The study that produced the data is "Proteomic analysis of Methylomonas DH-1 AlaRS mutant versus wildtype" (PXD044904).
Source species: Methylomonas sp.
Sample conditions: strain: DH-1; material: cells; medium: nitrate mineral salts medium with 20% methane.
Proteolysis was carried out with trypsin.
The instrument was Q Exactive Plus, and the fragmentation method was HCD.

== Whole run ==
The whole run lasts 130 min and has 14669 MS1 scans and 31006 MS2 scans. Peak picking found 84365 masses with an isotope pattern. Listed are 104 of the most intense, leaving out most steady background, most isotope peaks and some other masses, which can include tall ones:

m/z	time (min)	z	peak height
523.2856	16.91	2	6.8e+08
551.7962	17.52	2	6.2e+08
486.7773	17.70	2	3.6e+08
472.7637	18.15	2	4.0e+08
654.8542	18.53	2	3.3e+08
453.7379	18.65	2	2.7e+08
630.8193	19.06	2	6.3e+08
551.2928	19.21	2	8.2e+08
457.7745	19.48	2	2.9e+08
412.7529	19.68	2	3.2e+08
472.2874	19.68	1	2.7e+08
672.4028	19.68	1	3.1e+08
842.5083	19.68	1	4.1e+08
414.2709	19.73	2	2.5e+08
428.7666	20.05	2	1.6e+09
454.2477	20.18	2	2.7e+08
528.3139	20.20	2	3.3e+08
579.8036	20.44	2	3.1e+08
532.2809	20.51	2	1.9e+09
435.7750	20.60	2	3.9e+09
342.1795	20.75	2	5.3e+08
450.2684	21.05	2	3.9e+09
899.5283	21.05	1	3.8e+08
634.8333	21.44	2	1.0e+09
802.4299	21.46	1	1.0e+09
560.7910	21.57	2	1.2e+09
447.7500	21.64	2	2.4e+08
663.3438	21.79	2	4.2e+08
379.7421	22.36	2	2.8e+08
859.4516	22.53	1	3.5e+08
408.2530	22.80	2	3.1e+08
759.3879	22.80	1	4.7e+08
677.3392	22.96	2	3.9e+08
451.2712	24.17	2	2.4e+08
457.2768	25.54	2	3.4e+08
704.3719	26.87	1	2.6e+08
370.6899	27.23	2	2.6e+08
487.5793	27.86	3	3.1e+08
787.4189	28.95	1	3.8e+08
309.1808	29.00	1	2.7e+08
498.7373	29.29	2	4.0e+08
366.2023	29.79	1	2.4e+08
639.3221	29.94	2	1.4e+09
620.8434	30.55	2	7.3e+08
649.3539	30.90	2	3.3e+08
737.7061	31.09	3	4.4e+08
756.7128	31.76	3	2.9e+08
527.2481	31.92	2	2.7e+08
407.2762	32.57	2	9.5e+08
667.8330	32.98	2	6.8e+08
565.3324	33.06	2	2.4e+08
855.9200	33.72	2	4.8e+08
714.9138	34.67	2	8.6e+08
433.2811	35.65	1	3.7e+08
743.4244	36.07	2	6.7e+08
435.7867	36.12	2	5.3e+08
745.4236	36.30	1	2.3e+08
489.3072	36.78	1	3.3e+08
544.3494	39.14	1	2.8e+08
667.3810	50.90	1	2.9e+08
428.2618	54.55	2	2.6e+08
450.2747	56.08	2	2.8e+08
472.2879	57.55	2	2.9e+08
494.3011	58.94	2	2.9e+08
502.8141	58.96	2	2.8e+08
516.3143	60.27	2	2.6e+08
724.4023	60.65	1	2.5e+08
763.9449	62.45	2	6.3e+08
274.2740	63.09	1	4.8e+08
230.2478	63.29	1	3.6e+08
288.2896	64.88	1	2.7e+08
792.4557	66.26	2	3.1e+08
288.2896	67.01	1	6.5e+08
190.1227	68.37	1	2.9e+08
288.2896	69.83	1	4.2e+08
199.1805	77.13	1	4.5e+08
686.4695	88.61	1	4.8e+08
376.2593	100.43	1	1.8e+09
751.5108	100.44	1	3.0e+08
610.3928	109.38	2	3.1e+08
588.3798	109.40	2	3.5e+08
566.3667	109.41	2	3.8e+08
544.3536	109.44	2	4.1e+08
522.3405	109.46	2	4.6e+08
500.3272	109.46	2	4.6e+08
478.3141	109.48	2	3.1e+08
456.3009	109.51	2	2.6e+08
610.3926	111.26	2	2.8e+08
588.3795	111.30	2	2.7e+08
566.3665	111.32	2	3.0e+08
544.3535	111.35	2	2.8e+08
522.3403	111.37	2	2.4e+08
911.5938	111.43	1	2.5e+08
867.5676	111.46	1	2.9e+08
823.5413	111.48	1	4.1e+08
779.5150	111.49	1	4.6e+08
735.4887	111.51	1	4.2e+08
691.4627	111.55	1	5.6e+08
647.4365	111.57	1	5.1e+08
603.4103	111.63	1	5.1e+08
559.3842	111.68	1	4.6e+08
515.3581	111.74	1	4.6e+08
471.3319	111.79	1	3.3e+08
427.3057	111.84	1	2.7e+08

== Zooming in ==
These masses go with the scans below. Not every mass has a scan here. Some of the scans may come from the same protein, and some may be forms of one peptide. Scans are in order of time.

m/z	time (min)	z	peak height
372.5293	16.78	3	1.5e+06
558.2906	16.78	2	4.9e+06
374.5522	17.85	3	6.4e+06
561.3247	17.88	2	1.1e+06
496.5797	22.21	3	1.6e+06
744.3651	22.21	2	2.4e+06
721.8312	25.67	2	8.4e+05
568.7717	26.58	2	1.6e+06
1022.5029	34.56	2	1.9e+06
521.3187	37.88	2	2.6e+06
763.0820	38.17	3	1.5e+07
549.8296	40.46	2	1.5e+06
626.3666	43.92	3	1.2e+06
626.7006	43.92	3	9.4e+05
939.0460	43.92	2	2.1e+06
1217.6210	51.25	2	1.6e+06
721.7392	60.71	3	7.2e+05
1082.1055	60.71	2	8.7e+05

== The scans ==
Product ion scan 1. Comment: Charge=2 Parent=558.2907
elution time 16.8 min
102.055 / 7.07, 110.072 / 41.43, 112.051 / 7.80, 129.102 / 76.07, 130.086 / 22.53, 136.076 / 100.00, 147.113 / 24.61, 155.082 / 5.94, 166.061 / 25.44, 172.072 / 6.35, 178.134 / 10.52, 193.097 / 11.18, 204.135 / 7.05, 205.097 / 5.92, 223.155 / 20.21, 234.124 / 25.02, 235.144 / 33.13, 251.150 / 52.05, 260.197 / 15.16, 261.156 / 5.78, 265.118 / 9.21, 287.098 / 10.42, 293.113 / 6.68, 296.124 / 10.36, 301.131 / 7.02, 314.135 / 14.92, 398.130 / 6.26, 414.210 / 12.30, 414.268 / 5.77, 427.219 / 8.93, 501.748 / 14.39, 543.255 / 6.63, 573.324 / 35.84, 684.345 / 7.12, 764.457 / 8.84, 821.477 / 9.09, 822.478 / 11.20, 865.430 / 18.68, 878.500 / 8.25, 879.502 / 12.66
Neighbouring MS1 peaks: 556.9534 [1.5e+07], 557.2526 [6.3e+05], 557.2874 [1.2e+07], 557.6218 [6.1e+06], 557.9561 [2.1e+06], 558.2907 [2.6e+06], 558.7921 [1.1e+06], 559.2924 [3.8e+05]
Call: LHYEPSELK
Probability: 99%
Fragment annotation: 136.076 -> immonium Y, 129.102 -> y1-H2O, 251.150 -> b2, 110.072 -> immonium H, 573.324 -> y5, 147.113 -> y1, 130.086 -> y1-NH3, 223.155 -> a2, 865.430 -> y7, 260.197 -> y2, 314.135 -> int(EPS), 501.748 -> y8++, 414.210 -> b3, 296.124 -> int(EPS-H2O), 265.118 -> int(YE-CO), 427.219 -> int(PSEL), 102.055 -> immonium E, 301.131 -> int(HY), 293.113 -> int(YE), 543.255 -> b4

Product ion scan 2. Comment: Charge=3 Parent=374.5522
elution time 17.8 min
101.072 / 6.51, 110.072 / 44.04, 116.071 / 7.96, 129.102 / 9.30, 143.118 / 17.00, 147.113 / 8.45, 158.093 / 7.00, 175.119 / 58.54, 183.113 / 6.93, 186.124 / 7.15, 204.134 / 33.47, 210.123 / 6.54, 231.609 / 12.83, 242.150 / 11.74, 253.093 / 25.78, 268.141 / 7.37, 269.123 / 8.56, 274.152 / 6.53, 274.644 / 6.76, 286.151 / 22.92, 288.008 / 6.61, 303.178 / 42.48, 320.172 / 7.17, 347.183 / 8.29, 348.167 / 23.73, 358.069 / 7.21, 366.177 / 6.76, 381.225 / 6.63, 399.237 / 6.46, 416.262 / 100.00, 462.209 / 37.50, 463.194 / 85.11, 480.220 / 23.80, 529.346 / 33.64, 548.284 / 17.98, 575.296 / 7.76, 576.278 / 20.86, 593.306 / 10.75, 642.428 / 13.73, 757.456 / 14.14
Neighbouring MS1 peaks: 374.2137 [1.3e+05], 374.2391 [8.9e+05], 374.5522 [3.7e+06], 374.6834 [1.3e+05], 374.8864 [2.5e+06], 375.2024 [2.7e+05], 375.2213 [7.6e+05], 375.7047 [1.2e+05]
Call: QVHDIILQR
Probability: 99%
Fragment annotation: 416.262 -> y3, 463.194 -> b4-NH3, 175.119 -> y1, 110.072 -> immonium H, 303.178 -> y2, 462.209 -> b4-H2O, 529.346 -> y4, 253.093 -> int(HD), 480.220 -> b4, 348.167 -> b3-NH3, 286.151 -> y2-NH3, 576.278 -> b5-NH3, 757.456 -> y6, 642.428 -> y5, 231.609 -> b4-H2O++, 242.150 -> int(LQ), 593.306 -> b5, 347.183 -> b3-H2O, 575.296 -> b5-H2O, 158.093 -> y1-NH3, 366.177 -> int(HDI), 210.123 -> b2-H2O, 101.072 -> a1, 399.237 -> y3-NH3

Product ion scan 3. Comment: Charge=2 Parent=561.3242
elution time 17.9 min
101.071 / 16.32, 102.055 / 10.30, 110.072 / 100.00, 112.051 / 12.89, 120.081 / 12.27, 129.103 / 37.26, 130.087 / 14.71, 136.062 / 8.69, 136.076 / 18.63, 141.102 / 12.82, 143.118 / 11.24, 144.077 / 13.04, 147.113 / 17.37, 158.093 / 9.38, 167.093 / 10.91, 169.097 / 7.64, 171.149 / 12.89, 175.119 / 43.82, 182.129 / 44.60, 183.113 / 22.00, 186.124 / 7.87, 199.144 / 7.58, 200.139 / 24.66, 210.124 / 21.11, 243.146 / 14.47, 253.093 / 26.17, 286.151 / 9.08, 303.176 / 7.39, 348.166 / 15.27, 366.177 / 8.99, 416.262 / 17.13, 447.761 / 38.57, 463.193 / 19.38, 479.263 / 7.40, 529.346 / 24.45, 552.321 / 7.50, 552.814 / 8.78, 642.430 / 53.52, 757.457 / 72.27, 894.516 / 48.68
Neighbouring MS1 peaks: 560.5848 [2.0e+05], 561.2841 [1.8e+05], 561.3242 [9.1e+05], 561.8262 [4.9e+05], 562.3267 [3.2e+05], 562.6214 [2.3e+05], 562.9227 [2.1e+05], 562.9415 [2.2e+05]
Same neutral mass as scan 2, in a different charge state and at about the same time. Shared peaks include scan 2's y1, y2, y3, y4, y5 and y6.
Call: QVHDIILQR
Probability: 99%
Fragment annotation: 110.072 -> immonium H, 757.457 -> y6, 642.430 -> y5, 894.516 -> y7, 175.119 -> y1, 447.761 -> y7++, 253.093 -> int(HD), 200.139 -> a2, 529.346 -> y4, 210.124 -> b2-H2O, 463.193 -> b4-NH3, 416.262 -> y3, 101.071 -> a1, 348.166 -> b3-NH3, 158.093 -> y1-NH3, 286.151 -> y2-NH3, 366.177 -> int(HDI), 552.814 -> precursor-NH3++, 552.321 -> precursor-H2O++, 479.263 -> int(HDII), 303.176 -> y2

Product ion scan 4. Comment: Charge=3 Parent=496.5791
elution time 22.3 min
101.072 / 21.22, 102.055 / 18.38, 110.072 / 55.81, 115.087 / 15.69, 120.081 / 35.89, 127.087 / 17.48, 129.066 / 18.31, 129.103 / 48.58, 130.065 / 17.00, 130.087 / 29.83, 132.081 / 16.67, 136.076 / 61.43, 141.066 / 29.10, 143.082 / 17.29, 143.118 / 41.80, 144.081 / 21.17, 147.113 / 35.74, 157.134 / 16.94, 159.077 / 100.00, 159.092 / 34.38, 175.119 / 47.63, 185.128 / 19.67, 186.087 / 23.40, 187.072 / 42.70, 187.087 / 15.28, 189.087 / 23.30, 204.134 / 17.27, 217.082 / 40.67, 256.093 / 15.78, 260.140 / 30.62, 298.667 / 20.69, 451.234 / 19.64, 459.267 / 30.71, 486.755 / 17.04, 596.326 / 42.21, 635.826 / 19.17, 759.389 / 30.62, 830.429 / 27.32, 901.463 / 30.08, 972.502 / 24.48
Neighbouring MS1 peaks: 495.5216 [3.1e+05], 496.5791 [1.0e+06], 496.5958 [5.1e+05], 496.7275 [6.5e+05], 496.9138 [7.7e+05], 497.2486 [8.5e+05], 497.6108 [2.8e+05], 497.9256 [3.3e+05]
Call: DASELAAAYHQVGR
Probability: 99%
Fragment annotation: 159.077 -> a2, 136.076 -> immonium Y, 110.072 -> immonium H, 175.119 -> y1, 187.072 -> b2, 596.326 -> y5, 217.082 -> int(SE), 459.267 -> y4, 759.389 -> y6, 901.463 -> y8, 830.429 -> y7, 972.502 -> y9, 189.087 -> int(SE-CO), 101.072 -> immonium Q, 298.667 -> y5++, 185.128 -> int(LA), 451.234 -> y8++, 102.055 -> immonium E, 143.082 -> int(AA), 486.755 -> y9++, 157.134 -> int(LA-CO), 256.093 -> b3-H2O, 115.087 -> int(AA-CO)

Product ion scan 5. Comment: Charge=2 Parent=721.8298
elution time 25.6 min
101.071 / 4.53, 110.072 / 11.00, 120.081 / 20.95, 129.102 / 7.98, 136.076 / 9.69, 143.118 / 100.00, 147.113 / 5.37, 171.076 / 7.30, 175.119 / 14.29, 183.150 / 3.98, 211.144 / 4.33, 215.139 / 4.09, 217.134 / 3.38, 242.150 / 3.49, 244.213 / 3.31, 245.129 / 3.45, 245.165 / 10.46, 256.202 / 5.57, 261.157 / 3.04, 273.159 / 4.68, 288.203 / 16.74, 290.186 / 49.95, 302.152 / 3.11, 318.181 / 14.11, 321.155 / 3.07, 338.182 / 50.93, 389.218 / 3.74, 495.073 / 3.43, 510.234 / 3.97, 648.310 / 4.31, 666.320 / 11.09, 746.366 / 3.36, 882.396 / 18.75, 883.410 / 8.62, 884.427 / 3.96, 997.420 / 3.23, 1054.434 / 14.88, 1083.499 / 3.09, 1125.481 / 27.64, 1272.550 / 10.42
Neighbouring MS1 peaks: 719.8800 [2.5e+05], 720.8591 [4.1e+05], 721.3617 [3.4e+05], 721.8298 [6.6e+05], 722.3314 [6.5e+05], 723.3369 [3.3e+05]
Call: (cam)-LFAGDSEGVGDYR
Probability: 85%
Fragment annotation: 143.118 -> a1, 338.182 -> y2, 290.186 -> a2, 1125.481 -> y11, 120.081 -> immonium F, 882.396 -> y8, 1054.434 -> y10, 175.119 -> y1, 318.181 -> b2, 666.320 -> y6, 1272.550 -> y12, 136.076 -> immonium Y, 510.234 -> y4, 389.218 -> b3, 997.420 -> y9, 321.155 -> y2-NH3

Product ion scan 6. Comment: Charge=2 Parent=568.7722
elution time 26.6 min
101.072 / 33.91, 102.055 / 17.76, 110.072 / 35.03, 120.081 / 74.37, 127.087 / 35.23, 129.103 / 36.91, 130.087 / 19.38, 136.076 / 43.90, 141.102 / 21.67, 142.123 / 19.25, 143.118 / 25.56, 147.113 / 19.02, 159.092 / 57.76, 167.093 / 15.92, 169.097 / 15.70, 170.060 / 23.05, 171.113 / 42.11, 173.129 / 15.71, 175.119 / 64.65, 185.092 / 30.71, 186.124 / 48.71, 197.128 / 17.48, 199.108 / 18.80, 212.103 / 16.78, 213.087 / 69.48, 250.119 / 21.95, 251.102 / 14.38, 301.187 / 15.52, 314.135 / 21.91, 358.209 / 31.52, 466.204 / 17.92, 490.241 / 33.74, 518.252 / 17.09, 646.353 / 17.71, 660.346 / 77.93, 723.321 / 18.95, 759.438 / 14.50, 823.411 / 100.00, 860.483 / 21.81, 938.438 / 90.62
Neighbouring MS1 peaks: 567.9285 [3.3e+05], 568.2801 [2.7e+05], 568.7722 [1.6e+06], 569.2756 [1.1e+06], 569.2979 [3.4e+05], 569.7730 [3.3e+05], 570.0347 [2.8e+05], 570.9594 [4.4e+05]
Call: TPDYGIWER
Probability: 99%
Fragment annotation: 823.411 -> y6, 938.438 -> y7, 660.346 -> y5, 213.087 -> int(PD), 175.119 -> y1, 159.092 -> immonium W, 136.076 -> immonium Y, 171.113 -> a2, 490.241 -> y3, 185.092 -> int(PD-CO), 314.135 -> b3, 199.108 -> b2, 102.055 -> immonium E, 518.252 -> y8++

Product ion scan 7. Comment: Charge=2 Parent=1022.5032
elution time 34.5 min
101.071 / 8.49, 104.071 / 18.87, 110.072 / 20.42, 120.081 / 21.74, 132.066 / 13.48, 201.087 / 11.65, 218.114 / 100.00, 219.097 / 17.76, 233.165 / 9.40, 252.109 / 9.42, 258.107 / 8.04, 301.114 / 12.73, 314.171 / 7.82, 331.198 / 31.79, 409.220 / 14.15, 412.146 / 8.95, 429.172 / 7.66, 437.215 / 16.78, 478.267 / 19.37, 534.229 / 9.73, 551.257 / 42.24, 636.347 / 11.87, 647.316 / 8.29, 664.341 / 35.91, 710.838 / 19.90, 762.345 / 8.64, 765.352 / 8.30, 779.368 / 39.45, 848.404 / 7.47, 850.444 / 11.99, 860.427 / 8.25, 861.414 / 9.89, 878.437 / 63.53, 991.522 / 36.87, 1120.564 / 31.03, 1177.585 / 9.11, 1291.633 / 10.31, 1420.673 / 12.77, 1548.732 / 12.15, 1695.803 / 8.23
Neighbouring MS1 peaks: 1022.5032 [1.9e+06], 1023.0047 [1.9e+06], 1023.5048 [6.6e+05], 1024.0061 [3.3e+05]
Call: GN(deam)KMNHGLAELNASSIGMAK
Probability: 40%
Could also be: GNKMN(deam)HGLAELNASSIGMAK (15%)
Fragment annotation for the first candidate: 878.437 -> y9, 991.522 -> y10, 1120.564 -> y11, 110.072 -> immonium H, 710.838 -> b14-H2O++, 861.414 -> y9-NH3, 860.427 -> y9-H2O, 1695.803 -> b17, 314.171 -> int(LAE), 848.404 -> b17++

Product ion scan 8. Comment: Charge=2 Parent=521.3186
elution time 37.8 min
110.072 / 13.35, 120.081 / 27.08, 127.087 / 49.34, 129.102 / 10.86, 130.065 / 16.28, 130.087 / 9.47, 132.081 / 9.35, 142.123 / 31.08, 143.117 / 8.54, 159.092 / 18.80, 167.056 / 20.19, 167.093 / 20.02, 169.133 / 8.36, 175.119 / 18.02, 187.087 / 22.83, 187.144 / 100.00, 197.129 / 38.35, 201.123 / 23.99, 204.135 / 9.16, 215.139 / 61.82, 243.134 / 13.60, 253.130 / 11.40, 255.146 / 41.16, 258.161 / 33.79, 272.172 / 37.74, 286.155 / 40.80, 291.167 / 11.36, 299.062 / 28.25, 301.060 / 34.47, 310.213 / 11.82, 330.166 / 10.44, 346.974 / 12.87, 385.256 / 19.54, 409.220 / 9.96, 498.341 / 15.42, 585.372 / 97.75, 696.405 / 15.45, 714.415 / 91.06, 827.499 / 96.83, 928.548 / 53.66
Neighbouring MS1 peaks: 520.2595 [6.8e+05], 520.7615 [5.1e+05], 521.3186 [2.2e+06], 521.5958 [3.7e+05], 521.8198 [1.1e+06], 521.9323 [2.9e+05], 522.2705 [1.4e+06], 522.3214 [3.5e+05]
Call: ITLESLLPR
Probability: 99%
Fragment annotation: 187.144 -> a2, 585.372 -> y5, 827.499 -> y7, 714.415 -> y6, 215.139 -> b2, 928.548 -> y8, 255.146 -> y2-NH3, 197.129 -> b2-H2O, 272.172 -> y2, 201.123 -> int(SL), 385.256 -> y3, 175.119 -> y1, 696.405 -> y6-H2O, 498.341 -> y4, 243.134 -> int(LE), 310.213 -> b3-H2O, 330.166 -> int(LES)

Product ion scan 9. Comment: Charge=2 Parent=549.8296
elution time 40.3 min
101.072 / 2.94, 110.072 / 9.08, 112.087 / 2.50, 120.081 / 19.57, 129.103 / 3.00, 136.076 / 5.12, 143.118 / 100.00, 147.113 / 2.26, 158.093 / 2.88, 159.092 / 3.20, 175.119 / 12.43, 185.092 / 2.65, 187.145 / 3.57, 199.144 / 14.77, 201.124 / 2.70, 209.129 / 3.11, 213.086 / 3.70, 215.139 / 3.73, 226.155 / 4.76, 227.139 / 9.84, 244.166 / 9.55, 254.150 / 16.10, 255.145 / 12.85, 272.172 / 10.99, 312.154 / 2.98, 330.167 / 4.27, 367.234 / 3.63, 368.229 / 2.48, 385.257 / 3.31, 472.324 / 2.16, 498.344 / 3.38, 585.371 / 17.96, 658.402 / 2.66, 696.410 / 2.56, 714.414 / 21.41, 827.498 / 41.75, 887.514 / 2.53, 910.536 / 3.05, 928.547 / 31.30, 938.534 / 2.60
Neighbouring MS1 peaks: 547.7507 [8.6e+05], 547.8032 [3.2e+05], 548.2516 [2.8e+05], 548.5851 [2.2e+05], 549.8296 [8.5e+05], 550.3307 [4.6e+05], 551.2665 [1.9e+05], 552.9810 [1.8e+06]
Relative to scan 8, the neutral mass is about 57.02 Da heavier. Shared peaks include that scan's y1, y2, y3, y4, y5 and y8.
Call: (cam)-ITLESLLPR
Probability: 75%
Fragment annotation: 143.118 -> a1, 827.498 -> b7, 928.547 -> y8, 585.371 -> y5, 254.150 -> b2-H2O, 255.145 -> y2-NH3, 175.119 -> y1, 272.172 -> y2, 244.166 -> a2, 330.167 -> int(LES), 215.139 -> int(TL), 367.234 -> b3-H2O, 187.145 -> int(TL-CO), 498.344 -> y4, 385.257 -> y3, 910.536 -> y8-H2O, 312.154 -> int(LES-H2O), 158.093 -> y1-NH3, 201.124 -> int(SL), 696.410 -> y6-H2O, 112.087 -> immonium R-NH3, 368.229 -> y3-NH3

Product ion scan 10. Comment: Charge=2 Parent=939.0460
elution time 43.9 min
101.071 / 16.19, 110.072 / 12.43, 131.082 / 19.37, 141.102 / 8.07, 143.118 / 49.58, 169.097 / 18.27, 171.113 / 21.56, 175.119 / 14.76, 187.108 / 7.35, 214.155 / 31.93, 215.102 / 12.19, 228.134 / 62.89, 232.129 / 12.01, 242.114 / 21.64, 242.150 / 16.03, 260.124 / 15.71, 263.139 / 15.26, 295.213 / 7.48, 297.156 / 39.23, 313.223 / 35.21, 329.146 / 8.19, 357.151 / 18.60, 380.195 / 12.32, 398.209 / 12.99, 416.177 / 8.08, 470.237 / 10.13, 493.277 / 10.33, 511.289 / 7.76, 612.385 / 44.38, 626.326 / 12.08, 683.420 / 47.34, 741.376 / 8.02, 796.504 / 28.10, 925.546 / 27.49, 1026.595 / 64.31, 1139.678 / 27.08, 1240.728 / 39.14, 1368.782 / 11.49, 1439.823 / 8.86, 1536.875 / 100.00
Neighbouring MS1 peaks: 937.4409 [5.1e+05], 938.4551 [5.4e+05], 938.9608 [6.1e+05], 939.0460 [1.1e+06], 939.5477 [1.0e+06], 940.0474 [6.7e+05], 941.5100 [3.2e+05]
Call: GLGIPAQTLTEIAPIQVR
Probability: 99%
Fragment annotation: 1536.875 -> y14, 1026.595 -> y9, 228.134 -> b3, 143.118 -> a2, 683.420 -> y6, 612.385 -> y5, 297.156 -> int(PAQ), 1240.728 -> y11, 214.155 -> int(IQ-CO), 796.504 -> y7, 925.546 -> y8, 1139.678 -> y10, 171.113 -> b2, 169.097 -> int(PA), 101.071 -> immonium Q, 242.150 -> int(IQ), 175.119 -> y1, 1368.782 -> y12, 1439.823 -> y13, 141.102 -> int(PA-CO), 511.289 -> int(PAQTL)

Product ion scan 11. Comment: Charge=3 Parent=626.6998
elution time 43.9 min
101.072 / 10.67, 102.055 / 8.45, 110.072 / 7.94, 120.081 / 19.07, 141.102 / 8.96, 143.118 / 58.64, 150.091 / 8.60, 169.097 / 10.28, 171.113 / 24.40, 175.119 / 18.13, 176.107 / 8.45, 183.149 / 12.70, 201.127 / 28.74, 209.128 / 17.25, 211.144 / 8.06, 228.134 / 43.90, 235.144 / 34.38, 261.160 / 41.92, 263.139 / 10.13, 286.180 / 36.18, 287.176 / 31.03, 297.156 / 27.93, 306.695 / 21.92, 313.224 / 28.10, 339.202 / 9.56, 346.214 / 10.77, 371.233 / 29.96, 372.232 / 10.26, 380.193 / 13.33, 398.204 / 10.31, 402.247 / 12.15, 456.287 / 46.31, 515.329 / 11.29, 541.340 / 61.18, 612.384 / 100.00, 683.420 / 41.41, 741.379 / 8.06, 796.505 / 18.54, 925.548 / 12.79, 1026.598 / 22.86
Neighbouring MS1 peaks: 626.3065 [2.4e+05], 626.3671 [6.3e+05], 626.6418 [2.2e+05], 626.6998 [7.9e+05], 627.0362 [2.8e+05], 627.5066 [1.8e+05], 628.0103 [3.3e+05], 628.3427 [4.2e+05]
Call: GLGIPAQTLTEIAPIQVR with an M+1 precursor
Probability: 99%
Fragment annotation: 612.384 -> y5, 143.118 -> a2, 228.134 -> b3, 683.420 -> y6, 297.156 -> int(PAQ), 171.113 -> b2, 1026.598 -> y9, 306.695 -> y5++, 796.505 -> y7, 175.119 -> y1, 925.548 -> y8, 183.149 -> int(IP-CO), 402.247 -> y3, 515.329 -> y4, 101.072 -> immonium Q, 398.204 -> int(PAQT), 169.097 -> int(PA), 339.202 -> int(PIQ), 141.102 -> int(PA-CO), 102.055 -> immonium E, 211.144 -> int(IP)

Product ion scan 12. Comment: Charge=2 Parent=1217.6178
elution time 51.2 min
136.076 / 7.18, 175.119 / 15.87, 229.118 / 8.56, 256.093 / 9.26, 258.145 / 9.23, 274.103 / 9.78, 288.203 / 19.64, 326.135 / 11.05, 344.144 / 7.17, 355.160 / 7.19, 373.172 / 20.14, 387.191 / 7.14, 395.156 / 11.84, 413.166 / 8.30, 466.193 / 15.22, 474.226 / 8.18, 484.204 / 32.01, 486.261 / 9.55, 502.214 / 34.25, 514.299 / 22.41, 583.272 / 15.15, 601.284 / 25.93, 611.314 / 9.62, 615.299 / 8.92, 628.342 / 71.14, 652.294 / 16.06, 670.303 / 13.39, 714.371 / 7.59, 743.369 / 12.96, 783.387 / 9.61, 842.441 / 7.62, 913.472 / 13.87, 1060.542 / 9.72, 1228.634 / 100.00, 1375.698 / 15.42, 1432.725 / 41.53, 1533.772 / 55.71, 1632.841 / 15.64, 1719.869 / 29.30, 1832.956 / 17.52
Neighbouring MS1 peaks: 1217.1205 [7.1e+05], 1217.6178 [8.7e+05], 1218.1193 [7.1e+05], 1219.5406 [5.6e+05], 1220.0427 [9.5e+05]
Call: EVDSAVLSVTGFPAFAVDNPELR with an M+1 precursor
Probability: 99%
Fragment annotation: 1228.634 -> y11, 628.342 -> y5, 1533.772 -> y14, 1432.725 -> y13, 502.214 -> b5, 484.204 -> b5-H2O, 1719.869 -> y16, 601.284 -> b6, 514.299 -> y4, 373.172 -> int(VDSA), 288.203 -> y2, 1832.956 -> y17, 175.119 -> y1, 1632.841 -> y15, 1375.698 -> y12, 583.272 -> b6-H2O, 913.472 -> y8, 743.369 -> y6, 326.135 -> b3-H2O, 274.103 -> int(DSA), 1060.542 -> y9, 611.314 -> y5-NH3, 783.387 -> b8-H2O, 256.093 -> int(DSA-H2O), 258.145 -> int(SAV), 229.118 -> b2, 413.166 -> b4-H2O, 842.441 -> y7, 714.371 -> b7, 344.144 -> b3

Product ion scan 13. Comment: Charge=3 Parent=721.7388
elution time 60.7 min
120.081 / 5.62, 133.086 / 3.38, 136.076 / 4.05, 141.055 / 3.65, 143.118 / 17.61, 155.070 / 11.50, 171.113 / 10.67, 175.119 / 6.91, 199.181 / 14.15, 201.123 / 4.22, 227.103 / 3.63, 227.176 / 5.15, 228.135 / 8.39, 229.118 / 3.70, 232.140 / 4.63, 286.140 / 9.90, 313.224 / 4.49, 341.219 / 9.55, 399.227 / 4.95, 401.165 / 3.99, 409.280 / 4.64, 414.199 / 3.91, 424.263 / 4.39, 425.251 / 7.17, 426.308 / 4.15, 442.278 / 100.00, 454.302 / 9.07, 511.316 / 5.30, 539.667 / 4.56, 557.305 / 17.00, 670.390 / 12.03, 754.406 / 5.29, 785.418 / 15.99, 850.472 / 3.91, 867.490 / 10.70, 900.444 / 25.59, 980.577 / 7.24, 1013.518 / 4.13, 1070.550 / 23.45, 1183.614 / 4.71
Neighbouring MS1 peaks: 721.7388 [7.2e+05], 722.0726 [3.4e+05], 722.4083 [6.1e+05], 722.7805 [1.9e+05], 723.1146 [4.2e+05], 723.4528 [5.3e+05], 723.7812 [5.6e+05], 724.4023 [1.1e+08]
Call: ILGGLLQDGLIGLDDIDPLGR
Probability: 99%
Fragment annotation: 442.278 -> y4, 900.444 -> y8, 1070.550 -> y10, 143.118 -> int(LG-CO), 557.305 -> y5, 785.418 -> y7, 199.181 -> a2, 670.390 -> y6, 867.490 -> b9, 171.113 -> int(LG), 286.140 -> int(DGL), 341.219 -> b4, 454.302 -> b5, 228.135 -> int(LGG), 980.577 -> b10, 425.251 -> y4-NH3, 175.119 -> y1, 227.176 -> b2, 399.227 -> int(DGLI), 232.140 -> y2, 313.224 -> a4, 201.123 -> int(LD-CO), 426.308 -> a5, 1013.518 -> y9, 401.165 -> int(GLDD), 850.472 -> b9-NH3, 414.199 -> int(LQDG), 229.118 -> int(LD)

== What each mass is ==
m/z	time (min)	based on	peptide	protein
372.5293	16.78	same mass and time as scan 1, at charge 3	LHYEPSELK	Glycosyl hydrolase family 15 (A0A177NLH4)
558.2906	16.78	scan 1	LHYEPSELK	Glycosyl hydrolase family 15 (A0A177NLH4)
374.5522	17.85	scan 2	QVHDIILQR	Glycosyl hydrolase family 15 (A0A177NLH4)
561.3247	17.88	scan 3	QVHDIILQR	Glycosyl hydrolase family 15 (A0A177NLH4)
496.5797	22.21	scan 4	DASELAAAYHQVGR	Glycosyl hydrolase family 15 (A0A177NLH4)
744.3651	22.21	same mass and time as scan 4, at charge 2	DASELAAAYHQVGR	Glycosyl hydrolase family 15 (A0A177NLH4)
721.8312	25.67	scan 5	(cam)-LFAGDSEGVGDYR	Glycosyl hydrolase family 15 (A0A177NLH4)
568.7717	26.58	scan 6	TPDYGIWER	Glycosyl hydrolase family 15 (A0A177NLH4)
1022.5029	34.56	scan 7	GN(deam)KMNHGLAELNASSIGMAK (only a guess)	Glycosyl hydrolase family 15 (A0A177NLH4), if the peptide is right
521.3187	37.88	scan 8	ITLESLLPR	Glycosyl hydrolase family 15 (A0A177NLH4)
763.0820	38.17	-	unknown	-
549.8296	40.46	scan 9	(cam)-ITLESLLPR (uncertain)	Glycosyl hydrolase family 15 (A0A177NLH4), if the peptide is right
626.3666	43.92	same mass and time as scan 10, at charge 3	GLGIPAQTLTEIAPIQVR	Glycosyl hydrolase family 15 (A0A177NLH4)
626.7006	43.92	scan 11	GLGIPAQTLTEIAPIQVR with an M+1 precursor	Glycosyl hydrolase family 15 (A0A177NLH4)
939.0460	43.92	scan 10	GLGIPAQTLTEIAPIQVR	Glycosyl hydrolase family 15 (A0A177NLH4)
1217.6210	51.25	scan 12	EVDSAVLSVTGFPAFAVDNPELR with an M+1 precursor	Glycosyl hydrolase family 15 (A0A177NLH4)
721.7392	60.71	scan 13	ILGGLLQDGLIGLDDIDPLGR	Glycosyl hydrolase family 15 (A0A177NLH4)
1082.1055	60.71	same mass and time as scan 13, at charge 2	ILGGLLQDGLIGLDDIDPLGR	Glycosyl hydrolase family 15 (A0A177NLH4)

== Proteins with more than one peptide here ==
- Scans 1, 2, 3, 4, 5, 6, 8, 10, 11, 12 and 13: 9 peptides of Glycosyl hydrolase family 15 (A1507_08475, A0A177NLH4, Methylomonas koyamae). These scans cover residues 16-24, 180-188, 242-250, 256-278, 313-321, 342-354, 409-429 and 458-489 of its 1071 residues. Scans 7 and 9 may belong here too.